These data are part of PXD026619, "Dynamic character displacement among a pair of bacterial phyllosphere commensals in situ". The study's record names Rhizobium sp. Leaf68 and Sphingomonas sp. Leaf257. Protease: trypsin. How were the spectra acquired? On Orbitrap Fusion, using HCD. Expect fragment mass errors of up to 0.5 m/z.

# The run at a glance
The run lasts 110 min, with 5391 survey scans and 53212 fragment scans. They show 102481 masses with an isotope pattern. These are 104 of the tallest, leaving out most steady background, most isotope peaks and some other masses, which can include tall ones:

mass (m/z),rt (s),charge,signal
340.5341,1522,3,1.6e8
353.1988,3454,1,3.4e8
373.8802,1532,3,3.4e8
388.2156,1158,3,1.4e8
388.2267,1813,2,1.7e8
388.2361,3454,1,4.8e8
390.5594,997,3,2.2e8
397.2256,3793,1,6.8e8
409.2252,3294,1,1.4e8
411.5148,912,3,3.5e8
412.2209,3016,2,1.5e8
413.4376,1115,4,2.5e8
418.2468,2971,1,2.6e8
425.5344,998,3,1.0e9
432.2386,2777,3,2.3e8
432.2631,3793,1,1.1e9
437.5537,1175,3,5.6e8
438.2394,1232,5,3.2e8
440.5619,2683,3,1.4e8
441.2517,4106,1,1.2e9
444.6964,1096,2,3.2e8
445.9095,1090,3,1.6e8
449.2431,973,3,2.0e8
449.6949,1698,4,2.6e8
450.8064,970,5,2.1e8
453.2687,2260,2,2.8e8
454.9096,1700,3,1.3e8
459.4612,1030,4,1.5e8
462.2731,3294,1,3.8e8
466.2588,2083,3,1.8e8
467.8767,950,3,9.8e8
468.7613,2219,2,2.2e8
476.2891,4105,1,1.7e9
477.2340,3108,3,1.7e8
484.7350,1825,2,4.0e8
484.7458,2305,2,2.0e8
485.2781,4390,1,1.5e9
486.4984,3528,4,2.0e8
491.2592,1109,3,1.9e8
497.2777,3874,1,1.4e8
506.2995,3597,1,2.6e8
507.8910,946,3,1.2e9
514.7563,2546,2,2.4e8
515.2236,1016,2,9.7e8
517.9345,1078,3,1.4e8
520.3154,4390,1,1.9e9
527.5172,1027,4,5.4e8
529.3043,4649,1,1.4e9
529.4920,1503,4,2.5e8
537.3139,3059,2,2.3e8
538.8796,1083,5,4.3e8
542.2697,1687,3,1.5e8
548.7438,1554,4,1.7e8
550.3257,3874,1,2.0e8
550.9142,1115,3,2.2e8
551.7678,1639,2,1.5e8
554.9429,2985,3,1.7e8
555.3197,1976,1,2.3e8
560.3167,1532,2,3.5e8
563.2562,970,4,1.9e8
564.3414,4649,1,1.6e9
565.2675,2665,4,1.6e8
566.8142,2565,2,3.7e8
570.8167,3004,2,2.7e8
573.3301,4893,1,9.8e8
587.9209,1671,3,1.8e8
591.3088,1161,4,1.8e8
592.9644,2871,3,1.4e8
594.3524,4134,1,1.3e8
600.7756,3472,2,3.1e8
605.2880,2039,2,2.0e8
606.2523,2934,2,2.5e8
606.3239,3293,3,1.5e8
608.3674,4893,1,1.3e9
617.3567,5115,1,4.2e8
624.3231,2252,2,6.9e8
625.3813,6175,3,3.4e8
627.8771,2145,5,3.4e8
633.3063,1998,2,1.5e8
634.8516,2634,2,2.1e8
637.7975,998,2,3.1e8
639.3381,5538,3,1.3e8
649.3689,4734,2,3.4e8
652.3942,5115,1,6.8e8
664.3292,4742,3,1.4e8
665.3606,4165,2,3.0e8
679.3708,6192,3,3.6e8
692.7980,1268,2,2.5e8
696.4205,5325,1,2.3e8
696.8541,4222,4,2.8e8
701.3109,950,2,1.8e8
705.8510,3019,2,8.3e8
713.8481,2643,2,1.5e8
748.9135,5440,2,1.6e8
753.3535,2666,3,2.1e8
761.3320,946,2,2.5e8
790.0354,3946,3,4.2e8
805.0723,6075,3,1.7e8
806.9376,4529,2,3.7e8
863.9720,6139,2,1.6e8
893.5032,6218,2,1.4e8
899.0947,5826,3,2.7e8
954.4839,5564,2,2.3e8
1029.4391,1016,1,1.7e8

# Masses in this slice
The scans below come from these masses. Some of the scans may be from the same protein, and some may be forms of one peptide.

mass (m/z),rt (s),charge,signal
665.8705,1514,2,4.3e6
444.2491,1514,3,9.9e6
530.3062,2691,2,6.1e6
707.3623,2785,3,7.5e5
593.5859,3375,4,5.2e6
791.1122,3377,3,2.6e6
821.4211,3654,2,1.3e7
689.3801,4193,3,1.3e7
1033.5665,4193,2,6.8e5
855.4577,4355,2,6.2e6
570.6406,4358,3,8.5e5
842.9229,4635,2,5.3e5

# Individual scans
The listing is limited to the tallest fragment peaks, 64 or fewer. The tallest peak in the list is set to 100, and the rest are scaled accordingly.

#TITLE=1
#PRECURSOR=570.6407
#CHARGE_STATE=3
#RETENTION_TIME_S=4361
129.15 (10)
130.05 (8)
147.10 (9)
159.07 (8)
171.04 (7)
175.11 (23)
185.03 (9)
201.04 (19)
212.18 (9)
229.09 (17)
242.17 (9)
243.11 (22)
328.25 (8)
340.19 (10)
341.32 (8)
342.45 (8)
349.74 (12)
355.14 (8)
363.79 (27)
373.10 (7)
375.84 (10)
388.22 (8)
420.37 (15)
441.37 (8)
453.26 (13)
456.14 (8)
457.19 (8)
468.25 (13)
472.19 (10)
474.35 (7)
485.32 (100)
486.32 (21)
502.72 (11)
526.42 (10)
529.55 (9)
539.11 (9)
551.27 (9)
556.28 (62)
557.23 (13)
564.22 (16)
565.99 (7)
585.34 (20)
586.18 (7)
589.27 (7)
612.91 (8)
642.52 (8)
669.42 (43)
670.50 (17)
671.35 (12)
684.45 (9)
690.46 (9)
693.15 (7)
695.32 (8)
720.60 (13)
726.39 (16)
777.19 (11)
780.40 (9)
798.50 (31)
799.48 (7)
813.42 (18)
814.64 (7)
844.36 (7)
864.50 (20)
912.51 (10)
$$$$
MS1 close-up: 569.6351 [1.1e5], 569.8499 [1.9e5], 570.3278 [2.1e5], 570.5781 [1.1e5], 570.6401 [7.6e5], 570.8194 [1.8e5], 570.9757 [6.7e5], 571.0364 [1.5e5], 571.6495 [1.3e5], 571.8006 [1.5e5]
Marked peaks:
  485.32 y4
  556.28 y5
  669.42 y6
  798.50 y7
  175.11 y1
  486.32 y4 iso1
  585.34 b5
  201.04 a2
  813.42 b7
  229.09 b2
  670.50 y6 iso1
  557.23 y5 iso1
  468.25 y4-NH3
  912.51 b8
  472.19 b4
  780.40 y7-H2O
  388.22 y3
  586.18 b5 iso1
  799.48 y7 iso1
Interpretation: VEDQLVEVEIAPNVR - almost certain, 99%

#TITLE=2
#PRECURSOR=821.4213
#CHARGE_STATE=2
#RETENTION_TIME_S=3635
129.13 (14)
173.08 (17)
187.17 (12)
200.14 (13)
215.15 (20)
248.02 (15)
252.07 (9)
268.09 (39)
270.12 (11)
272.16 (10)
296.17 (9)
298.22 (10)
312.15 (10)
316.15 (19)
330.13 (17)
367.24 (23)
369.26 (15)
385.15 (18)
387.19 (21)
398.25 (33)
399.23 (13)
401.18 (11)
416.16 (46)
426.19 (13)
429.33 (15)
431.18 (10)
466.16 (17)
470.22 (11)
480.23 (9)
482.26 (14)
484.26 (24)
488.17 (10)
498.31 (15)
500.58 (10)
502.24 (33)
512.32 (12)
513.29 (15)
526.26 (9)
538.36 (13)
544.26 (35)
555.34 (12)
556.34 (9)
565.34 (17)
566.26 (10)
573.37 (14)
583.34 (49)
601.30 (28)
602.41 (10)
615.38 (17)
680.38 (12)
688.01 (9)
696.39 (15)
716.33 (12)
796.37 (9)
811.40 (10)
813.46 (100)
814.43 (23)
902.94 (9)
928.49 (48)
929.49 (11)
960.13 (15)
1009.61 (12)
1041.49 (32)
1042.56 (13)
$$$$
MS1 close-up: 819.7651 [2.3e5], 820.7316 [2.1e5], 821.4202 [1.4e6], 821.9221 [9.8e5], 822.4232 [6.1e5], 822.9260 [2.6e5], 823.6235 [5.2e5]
Marked peaks:
  813.46 y8
  583.34 b6-H2O
  928.49 y9
  416.16 y4
  268.09 b3-H2O
  544.26 y5
  398.25 y8-H2O++ or y4-H2O
  502.24 b5
  1041.49 y10
  601.30 b6
  484.26 b5-H2O
  814.43 y8 iso1
  387.19 b4
  615.38 y6
  173.08 b2
  248.02 y2
  696.39 b7-H2O
  369.26 b4-H2O
  573.37 a6
  1042.56 y10 iso1
  716.33 y7
  929.49 y9 iso1
  602.41 b6 iso1
  811.40 b8-H2O
  796.37 y8-NH3
  526.26 y5-H2O
Interpretation: ATLTDVIDPTAKPAND - almost certain, 99%

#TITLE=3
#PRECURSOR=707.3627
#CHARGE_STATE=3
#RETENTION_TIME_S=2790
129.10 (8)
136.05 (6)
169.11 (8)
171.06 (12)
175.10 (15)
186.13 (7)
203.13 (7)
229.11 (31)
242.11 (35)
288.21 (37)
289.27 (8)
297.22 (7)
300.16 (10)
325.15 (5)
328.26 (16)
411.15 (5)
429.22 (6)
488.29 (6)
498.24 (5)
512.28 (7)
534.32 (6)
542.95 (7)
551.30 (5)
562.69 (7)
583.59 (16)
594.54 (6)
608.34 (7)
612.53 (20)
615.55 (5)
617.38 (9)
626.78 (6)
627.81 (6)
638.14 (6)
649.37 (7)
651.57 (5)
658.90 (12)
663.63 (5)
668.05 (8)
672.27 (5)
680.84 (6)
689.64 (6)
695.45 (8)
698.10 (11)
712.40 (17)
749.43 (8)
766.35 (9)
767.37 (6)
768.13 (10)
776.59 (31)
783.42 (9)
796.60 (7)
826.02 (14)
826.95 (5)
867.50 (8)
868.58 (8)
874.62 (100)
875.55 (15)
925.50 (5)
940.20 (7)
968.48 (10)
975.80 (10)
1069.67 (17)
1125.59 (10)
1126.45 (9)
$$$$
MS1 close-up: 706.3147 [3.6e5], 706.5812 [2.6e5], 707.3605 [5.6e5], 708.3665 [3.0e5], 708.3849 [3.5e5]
Marked peaks: no assignments
Interpretation: none found

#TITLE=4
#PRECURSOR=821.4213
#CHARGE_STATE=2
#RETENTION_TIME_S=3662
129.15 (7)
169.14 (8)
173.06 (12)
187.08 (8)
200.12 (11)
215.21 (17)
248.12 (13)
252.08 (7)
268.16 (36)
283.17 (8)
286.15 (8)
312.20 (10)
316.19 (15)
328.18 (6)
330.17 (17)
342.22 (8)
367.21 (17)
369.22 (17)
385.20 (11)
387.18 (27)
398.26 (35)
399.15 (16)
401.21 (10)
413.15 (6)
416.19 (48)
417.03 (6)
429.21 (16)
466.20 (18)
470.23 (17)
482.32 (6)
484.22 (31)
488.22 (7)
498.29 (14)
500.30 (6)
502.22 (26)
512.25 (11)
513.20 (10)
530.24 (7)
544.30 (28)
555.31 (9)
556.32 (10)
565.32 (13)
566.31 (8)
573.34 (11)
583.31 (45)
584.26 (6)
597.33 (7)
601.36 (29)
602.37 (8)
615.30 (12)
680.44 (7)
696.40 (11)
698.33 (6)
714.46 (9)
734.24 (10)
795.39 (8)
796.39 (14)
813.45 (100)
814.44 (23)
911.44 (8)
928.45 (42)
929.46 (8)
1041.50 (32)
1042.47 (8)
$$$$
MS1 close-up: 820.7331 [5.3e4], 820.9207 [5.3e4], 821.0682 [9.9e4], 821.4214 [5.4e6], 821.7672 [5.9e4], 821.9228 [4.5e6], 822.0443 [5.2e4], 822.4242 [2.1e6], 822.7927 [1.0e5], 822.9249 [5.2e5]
The same precursor as scan 2 and at about the same time. The peaks in common include scan 2's b6, y2, y4, y5, y6, y8, y9 and y10.
Marked peaks:
  813.45 y8
  416.19 y4
  583.31 b6-H2O
  928.45 y9
  268.16 b3-H2O
  398.26 y8-H2O++ or y4-H2O
  1041.50 y10
  484.22 b5-H2O
  601.36 b6
  544.30 y5
  387.18 b4
  502.22 b5
  814.44 y8 iso1
  369.22 b4-H2O
  796.39 y8-NH3
  248.12 y2
  615.30 y6
  173.06 b2
  696.40 b7-H2O
  573.34 a6
  714.46 b7
  929.46 y9 iso1
  795.39 y8-H2O
  1042.47 y10 iso1
  602.37 b6 iso1
  286.15 b3
  911.44 y9-NH3
  597.33 y6-H2O
  417.03 y4 iso1
  698.33 y7-H2O
Interpretation: ATLTDVIDPTAKPAND - almost certain, 99%

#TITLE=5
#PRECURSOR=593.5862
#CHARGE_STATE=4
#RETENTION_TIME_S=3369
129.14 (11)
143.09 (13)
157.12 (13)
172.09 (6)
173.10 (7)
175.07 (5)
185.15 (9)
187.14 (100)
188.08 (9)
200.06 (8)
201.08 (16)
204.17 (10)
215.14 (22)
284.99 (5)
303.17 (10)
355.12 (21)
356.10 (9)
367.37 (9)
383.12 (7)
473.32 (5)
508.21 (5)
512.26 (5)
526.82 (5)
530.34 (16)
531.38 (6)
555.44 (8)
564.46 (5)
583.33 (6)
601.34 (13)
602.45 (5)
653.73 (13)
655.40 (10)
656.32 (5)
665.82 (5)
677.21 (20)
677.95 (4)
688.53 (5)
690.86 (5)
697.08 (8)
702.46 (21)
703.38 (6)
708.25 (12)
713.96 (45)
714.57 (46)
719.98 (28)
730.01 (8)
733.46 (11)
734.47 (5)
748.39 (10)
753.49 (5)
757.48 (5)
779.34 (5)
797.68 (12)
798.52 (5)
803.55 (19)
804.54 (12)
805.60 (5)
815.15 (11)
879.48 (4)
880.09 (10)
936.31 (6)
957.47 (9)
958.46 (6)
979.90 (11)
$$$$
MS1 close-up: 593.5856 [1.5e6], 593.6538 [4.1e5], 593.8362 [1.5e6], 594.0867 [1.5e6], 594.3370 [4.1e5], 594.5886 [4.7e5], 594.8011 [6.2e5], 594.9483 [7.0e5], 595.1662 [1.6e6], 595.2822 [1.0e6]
Marked peaks:
  187.14 a2
  713.96 y22-H2O+++
  719.98 y22+++
  215.14 b2
  702.46 y8
  677.21 y21+++
  803.55 y9
  530.34 y6
  601.34 y7
  804.54 y9 iso1
  979.90 y20++
  129.14 y1-H2O
  815.15 y17++
  303.17 y3
  204.17 y2
  730.01 y15++
  703.38 y8 iso1
  531.38 y6 iso1
  583.33 y7-H2O
  602.45 y7 iso1
  665.82 y14++
  473.32 y5
  879.48 y18++
Interpretation: TLQASIEAVKKGDQVTTAGGIVGK - almost certain, 99%

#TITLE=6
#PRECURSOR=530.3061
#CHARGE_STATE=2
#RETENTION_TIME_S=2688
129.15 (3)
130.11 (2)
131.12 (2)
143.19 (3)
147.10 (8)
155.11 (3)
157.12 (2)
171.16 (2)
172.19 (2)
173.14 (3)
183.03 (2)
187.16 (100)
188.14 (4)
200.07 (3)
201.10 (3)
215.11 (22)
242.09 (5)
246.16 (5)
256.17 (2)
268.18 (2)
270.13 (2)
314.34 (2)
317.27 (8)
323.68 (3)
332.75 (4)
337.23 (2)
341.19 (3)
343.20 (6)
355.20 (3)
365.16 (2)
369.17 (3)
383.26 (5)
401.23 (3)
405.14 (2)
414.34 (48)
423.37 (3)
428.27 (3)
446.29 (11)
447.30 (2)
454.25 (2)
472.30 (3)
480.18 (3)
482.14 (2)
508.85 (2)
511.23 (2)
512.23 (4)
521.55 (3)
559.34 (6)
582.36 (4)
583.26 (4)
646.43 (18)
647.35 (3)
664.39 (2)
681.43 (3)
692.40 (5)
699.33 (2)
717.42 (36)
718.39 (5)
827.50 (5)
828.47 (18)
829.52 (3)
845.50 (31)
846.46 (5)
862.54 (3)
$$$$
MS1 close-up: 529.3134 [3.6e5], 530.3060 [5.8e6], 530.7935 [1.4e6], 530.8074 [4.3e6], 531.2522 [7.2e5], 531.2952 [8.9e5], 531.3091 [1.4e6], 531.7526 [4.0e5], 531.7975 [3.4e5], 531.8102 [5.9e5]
Marked peaks:
  187.16 a2
  414.34 b4
  717.42 y7
  845.50 y8
  215.11 b2
  828.47 y8-NH3
  646.43 y6
  446.29 y4
  317.27 y3
  147.10 y1
  559.34 y5
  343.20 b3
  718.39 y7 iso1
  846.46 y8 iso1
  827.50 y8-H2O
  246.16 y2
  829.52 y8-NH3 iso1
  129.15 y1-H2O
  323.68 y6++
  647.35 y6 iso1
  428.27 y4-H2O
  699.33 y7-H2O
  447.30 y4 iso1
Interpretation: TLQASIEAVK - almost certain, 99%

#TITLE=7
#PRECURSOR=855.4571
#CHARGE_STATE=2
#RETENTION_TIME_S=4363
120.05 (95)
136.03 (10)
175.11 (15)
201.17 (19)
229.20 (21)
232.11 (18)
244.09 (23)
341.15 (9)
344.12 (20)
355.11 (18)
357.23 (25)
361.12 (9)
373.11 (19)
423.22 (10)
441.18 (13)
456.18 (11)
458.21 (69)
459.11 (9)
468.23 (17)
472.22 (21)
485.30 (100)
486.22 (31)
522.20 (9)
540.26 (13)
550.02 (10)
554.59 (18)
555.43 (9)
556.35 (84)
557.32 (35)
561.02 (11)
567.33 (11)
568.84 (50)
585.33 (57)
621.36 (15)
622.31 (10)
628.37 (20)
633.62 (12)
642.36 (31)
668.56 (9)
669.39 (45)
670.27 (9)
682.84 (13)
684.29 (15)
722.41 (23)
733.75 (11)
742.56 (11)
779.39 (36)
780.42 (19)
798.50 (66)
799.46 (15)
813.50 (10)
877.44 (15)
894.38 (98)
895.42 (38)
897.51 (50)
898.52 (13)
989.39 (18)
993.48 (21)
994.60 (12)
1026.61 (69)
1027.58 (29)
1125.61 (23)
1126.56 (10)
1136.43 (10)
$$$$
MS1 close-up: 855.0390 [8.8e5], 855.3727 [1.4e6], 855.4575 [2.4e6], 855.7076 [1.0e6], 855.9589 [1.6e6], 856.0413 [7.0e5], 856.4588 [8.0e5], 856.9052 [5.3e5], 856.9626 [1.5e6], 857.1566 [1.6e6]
Same neutral mass as scan 1, in a different charge state and at about the same time. The peaks in common include that scan's b4, b5, b7, y1, y4, y5, y6 and y7.
Marked peaks:
  485.30 y4
  556.35 y5
  1026.61 y9
  798.50 y7
  585.33 b5
  897.51 y8
  669.39 y6
  557.32 y5 iso1
  486.22 y4 iso1
  1027.58 y9 iso1
  1125.61 y10
  472.22 b4
  229.20 b2
  344.12 b3
  201.17 a2
  468.23 y4-NH3
  684.29 b6
  799.46 y7 iso1
  175.11 y1
  898.52 y8 iso1
  567.33 b5-H2O
  813.50 b7
  1126.56 y10 iso1
  670.27 y6 iso1
Interpretation: VEDQLVEVEIAPNVR - almost certain, 99%

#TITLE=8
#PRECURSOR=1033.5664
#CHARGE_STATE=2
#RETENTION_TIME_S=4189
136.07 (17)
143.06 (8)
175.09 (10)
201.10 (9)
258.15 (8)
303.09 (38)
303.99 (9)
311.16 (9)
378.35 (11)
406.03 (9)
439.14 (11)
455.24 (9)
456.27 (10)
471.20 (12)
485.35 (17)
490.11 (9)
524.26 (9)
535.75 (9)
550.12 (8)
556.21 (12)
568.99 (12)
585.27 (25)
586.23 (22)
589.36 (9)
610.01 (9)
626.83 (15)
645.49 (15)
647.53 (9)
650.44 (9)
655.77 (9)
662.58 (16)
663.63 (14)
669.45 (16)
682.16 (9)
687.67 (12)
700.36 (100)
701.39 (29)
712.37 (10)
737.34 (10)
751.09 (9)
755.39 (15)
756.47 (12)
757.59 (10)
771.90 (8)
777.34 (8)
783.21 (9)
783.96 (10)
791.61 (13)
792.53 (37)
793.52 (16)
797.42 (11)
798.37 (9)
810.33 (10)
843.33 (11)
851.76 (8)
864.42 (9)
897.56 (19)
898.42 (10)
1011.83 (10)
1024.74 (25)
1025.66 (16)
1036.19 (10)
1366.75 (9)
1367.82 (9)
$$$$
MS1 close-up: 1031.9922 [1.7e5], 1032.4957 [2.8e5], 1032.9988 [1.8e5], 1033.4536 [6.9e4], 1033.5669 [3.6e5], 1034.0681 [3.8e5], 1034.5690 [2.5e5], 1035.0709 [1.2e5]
Compared with scan 1, this peptide measures about 356.22 Da heavier. Recurring here: scan 1's y1, y4, y5 and y6. Moved by the same mass: that scan's b2 to 585.27 (b5 here).
Marked peaks:
  700.36 b6
  701.39 b6 iso1
  1024.74 precursor-H2O++
  585.27 b5
  897.56 y8
  485.35 y4
  669.45 y6
  791.61 b14++
  556.21 y5
  898.42 y8 iso1
  175.09 y1
  456.27 b4
  201.10 b2
  1366.75 y12
Interpretation: VTRVEDQLVEVEIAPNVR - almost certain, 99%

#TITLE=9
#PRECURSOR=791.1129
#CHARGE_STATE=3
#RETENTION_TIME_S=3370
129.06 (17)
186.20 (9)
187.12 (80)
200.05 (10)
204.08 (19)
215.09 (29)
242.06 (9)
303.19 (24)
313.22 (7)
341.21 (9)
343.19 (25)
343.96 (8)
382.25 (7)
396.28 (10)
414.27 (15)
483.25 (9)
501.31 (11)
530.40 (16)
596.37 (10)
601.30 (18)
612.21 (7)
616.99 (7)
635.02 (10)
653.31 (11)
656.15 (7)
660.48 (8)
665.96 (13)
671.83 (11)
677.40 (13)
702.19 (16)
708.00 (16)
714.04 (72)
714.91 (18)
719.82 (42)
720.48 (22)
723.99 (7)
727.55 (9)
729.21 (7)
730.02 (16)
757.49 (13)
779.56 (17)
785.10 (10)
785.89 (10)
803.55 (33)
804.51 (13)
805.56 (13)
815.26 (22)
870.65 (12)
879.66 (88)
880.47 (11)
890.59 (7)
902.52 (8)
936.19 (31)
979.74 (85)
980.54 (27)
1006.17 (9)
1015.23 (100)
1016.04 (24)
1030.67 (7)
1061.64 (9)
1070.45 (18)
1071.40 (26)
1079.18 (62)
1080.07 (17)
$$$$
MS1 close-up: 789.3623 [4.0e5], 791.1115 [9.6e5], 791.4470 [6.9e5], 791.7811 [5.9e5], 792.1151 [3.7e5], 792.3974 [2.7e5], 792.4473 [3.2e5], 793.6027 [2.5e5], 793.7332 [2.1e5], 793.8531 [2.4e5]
The same neutral mass as scan 5, in a different charge state and at about the same time. Shared peaks include that scan's y7, y9, y14++, y15++, y17++, y18++, y20++ and y22+++.
Marked peaks:
  1015.23 y21++
  879.66 y18++
  979.74 y20++
  187.12 a2
  1079.18 y22++
  719.82 y22+++
  803.55 y9
  936.19 y19++
  215.09 b2
  343.19 b3
  303.19 y3
  815.26 y17++
  204.08 y2
  601.30 y7
  779.56 y16++
  129.06 y1-H2O
  730.02 y15++
  530.40 y6
  414.27 b4
  804.51 y9 iso1
  665.96 y14++
  870.65 y18-H2O++
  671.83 b13++
  501.31 b5
  596.37 b6-H2O
  396.28 b4-H2O
  483.25 b5-H2O
  1006.17 y21-H2O++
  902.52 y10
  1030.67 y11
Interpretation: TLQASIEAVKKGDQVTTAGGIVGK - almost certain, 99%

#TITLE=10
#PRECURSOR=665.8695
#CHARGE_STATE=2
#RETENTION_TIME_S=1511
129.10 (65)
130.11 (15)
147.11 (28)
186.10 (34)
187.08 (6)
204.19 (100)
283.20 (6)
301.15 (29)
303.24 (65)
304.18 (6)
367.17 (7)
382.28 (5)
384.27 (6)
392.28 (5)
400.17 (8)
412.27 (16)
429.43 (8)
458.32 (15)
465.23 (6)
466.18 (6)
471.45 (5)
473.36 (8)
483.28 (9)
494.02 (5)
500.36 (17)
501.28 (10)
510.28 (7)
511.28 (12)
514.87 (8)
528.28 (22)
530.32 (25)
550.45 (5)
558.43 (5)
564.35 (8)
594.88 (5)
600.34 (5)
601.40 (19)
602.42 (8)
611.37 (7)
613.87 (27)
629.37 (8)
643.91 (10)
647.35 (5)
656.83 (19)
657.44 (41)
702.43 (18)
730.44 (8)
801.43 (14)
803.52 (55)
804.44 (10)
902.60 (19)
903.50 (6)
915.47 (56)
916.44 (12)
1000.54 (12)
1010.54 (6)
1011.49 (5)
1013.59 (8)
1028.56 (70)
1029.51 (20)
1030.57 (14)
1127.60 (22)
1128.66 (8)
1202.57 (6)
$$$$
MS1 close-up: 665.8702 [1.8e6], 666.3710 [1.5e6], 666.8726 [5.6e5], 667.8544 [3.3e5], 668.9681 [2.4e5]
Against scan 5, the neutral mass is about 1040.59 Da lighter. Shared peaks include scan 5's y2, y3, y5, y6, y7, y8 and y9.
Marked peaks:
  204.19 y2
  1028.56 b11
  129.10 y1-H2O
  303.24 y3
  915.47 b10
  803.52 y9
  186.10 b2
  301.15 b3
  147.11 y1
  530.32 y6
  1127.60 b12
  528.28 b5
  1029.51 b11 iso1
  601.40 y7
  902.60 y10
  656.83 precursor-H2O++
  702.43 y8
  500.36 a5
  412.27 b4-NH3
  458.32 b10++
  1030.57 y11
  801.43 b8
  511.28 b5-NH3
  916.44 b10 iso1
  1000.54 a11
  804.44 y9 iso1
  602.42 y7 iso1
  473.36 y5
  514.87 b11++
  1013.59 y11-NH3
  629.37 b6
  730.44 b7
  611.37 b6-H2O
  510.28 b5-H2O
  1010.54 b11-H2O
  903.50 y10 iso1
  1202.57 y13
  283.20 b3-H2O
Interpretation: KGDQVTTAGGIVGK - almost certain, 99%

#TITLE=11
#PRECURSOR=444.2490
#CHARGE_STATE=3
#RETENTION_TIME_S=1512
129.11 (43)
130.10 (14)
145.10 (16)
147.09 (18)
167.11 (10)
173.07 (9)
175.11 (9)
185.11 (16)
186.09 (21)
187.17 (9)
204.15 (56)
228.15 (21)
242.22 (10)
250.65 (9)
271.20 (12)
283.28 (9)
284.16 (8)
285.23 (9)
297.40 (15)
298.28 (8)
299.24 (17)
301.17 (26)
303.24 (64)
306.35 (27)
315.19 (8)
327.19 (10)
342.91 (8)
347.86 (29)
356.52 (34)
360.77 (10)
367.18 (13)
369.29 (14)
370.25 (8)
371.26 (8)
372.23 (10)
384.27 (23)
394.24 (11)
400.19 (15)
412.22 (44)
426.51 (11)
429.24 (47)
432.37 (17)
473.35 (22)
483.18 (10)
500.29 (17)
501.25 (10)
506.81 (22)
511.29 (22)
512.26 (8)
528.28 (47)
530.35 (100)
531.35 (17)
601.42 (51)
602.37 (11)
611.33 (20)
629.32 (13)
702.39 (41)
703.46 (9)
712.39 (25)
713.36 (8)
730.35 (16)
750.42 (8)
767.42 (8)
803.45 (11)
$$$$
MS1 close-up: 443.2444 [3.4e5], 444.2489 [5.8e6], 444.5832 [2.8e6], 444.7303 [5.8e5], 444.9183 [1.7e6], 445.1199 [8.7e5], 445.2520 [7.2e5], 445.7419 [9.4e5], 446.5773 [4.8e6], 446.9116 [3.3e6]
The same neutral mass as scan 10, in a different charge state and at about the same time. The peaks in common include that scan's y1, y2, y3, y5, y6, y7, y8 and y9.
Marked peaks:
  530.35 y6
  303.24 y3
  204.15 y2
  601.42 y7
  528.28 b5
  429.24 b4
  412.22 b4-NH3
  129.11 y1-H2O
  702.39 y8
  301.17 b3 or y7++
  712.39 b7-H2O
  473.35 y5
  511.29 b5-NH3
  186.09 b2
  611.33 b6-H2O
  147.09 y1
  531.35 y6 iso1
  500.29 a5
  730.35 b7
  629.32 b6
  602.37 y7 iso1
  803.45 y9
  703.46 y8 iso1
  285.23 y3-H2O
  315.19 b6++
Interpretation: KGDQVTTAGGIVGK - almost certain, 99%

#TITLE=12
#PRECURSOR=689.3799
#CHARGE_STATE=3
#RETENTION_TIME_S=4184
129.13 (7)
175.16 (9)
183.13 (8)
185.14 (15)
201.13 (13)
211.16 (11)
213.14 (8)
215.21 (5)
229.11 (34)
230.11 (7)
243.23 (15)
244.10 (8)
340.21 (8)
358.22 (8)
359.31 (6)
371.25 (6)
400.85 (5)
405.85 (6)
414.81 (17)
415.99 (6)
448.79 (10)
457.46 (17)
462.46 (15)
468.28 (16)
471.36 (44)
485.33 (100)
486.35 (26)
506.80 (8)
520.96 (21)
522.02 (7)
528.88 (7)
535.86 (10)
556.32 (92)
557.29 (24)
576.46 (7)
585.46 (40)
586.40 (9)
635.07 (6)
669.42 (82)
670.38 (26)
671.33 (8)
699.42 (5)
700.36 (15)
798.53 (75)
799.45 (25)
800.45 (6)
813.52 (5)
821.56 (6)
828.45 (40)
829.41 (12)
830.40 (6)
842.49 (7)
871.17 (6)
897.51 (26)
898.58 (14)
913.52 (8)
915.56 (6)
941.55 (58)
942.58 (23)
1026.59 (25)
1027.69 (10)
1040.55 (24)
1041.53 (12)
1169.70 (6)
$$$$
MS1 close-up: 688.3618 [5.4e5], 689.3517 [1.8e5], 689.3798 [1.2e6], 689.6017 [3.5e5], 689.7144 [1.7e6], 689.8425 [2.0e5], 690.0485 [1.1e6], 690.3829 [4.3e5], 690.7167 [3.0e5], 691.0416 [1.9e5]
The same neutral mass as scan 8, in a different charge state and at about the same time. The peaks in common include scan 8's b2, b6, y1, y4, y5, y6 and y8.
Marked peaks:
  485.33 y4
  556.32 y5
  669.42 y6
  798.53 y7
  941.55 b8
  471.36 b8++
  828.45 b7
  585.46 b10++ or b5
  229.11 b4++
  486.35 y4 iso1
  897.51 y8
  670.38 y6 iso1
  799.45 y7 iso1
  1026.59 y9
  557.29 y5 iso1
  1040.55 b9
  942.58 b8 iso1
  520.96 b9++
  414.81 b7++
  468.28 y4-NH3
  700.36 b6
  243.23 y4++
  898.58 y8 iso1
  201.13 b2
  829.41 b7 iso1
  1041.53 b9 iso1
  1027.69 y9 iso1
  175.16 y1
  183.13 b2-H2O
  913.52 a8
  340.21 b3-NH3
  576.46 b10-H2O++
  1169.70 b10
  635.07 b11++
  371.25 y3-NH3
  699.42 b12++
Interpretation: VTRVEDQLVEVEIAPNVR - almost certain, 99%

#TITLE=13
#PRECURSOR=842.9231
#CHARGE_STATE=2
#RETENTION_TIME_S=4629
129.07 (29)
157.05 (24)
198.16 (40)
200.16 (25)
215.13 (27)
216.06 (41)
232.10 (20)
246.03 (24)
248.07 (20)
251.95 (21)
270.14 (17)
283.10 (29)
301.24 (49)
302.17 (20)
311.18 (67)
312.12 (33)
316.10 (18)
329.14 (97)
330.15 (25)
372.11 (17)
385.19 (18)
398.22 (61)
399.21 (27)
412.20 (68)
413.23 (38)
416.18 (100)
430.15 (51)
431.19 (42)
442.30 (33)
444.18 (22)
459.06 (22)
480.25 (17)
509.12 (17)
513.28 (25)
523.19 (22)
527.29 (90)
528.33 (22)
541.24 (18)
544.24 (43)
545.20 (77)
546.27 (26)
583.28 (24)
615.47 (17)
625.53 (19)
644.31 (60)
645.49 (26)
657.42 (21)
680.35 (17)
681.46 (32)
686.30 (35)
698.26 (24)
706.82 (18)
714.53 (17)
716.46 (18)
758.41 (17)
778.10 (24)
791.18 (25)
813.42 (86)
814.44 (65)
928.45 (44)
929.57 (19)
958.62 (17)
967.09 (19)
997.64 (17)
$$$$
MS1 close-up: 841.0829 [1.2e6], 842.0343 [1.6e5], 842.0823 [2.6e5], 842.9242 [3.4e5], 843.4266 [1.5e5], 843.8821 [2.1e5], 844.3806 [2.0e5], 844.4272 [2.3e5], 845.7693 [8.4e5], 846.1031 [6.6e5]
Against scan 2, this peptide measures about 43.00 Da heavier. Shared peaks include that scan's y2, y4, y5, y7, y8 and y9. Shifted by that mass: that scan's b2 to 216.06, b4 to 430.15, b5 to 545.20, b6 to 644.31.
Marked peaks:
  416.18 y4
  329.14 b3
  813.42 y8
  545.20 b5
  412.20 b4-H2O
  311.18 b3-H2O
  644.31 b6
  430.15 b4
  301.24 a3
  928.45 y9
  544.24 y5
  216.06 b2
  645.49 b6 iso1
  546.27 b5 iso1
  248.07 y2
  929.57 y9 iso1
  716.46 y7
Interpretation: [Carbamyl]-ATLTDVIDPTAKPAND - highly likely, 90%

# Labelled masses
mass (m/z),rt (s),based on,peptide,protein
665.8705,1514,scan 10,KGDQVTTAGGIVGK,yajC
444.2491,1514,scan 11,KGDQVTTAGGIVGK,yajC
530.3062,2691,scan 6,TLQASIEAVK,yajC
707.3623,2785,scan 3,unknown,-
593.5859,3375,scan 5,TLQASIEAVKKGDQVTTAGGIVGK,yajC
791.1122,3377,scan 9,TLQASIEAVKKGDQVTTAGGIVGK,yajC
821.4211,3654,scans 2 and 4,ATLTDVIDPTAKPAND,yajC
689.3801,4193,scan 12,VTRVEDQLVEVEIAPNVR,yajC
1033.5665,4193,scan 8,VTRVEDQLVEVEIAPNVR,yajC
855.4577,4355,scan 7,VEDQLVEVEIAPNVR,yajC
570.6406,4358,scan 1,VEDQLVEVEIAPNVR,yajC
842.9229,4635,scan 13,[Carbamyl]-ATLTDVIDPTAKPAND,yajC

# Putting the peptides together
- Scans 1, 2, 4, 5, 6, 7, 8, 9, 10, 11, 12 and 13: 6 peptides of Sec translocon accessory complex subunit YajC (yajC, A0A147J7L9, Sphingomonas sanguinis). These scans cover residues 48-89 and 95-110 of its 110 residues.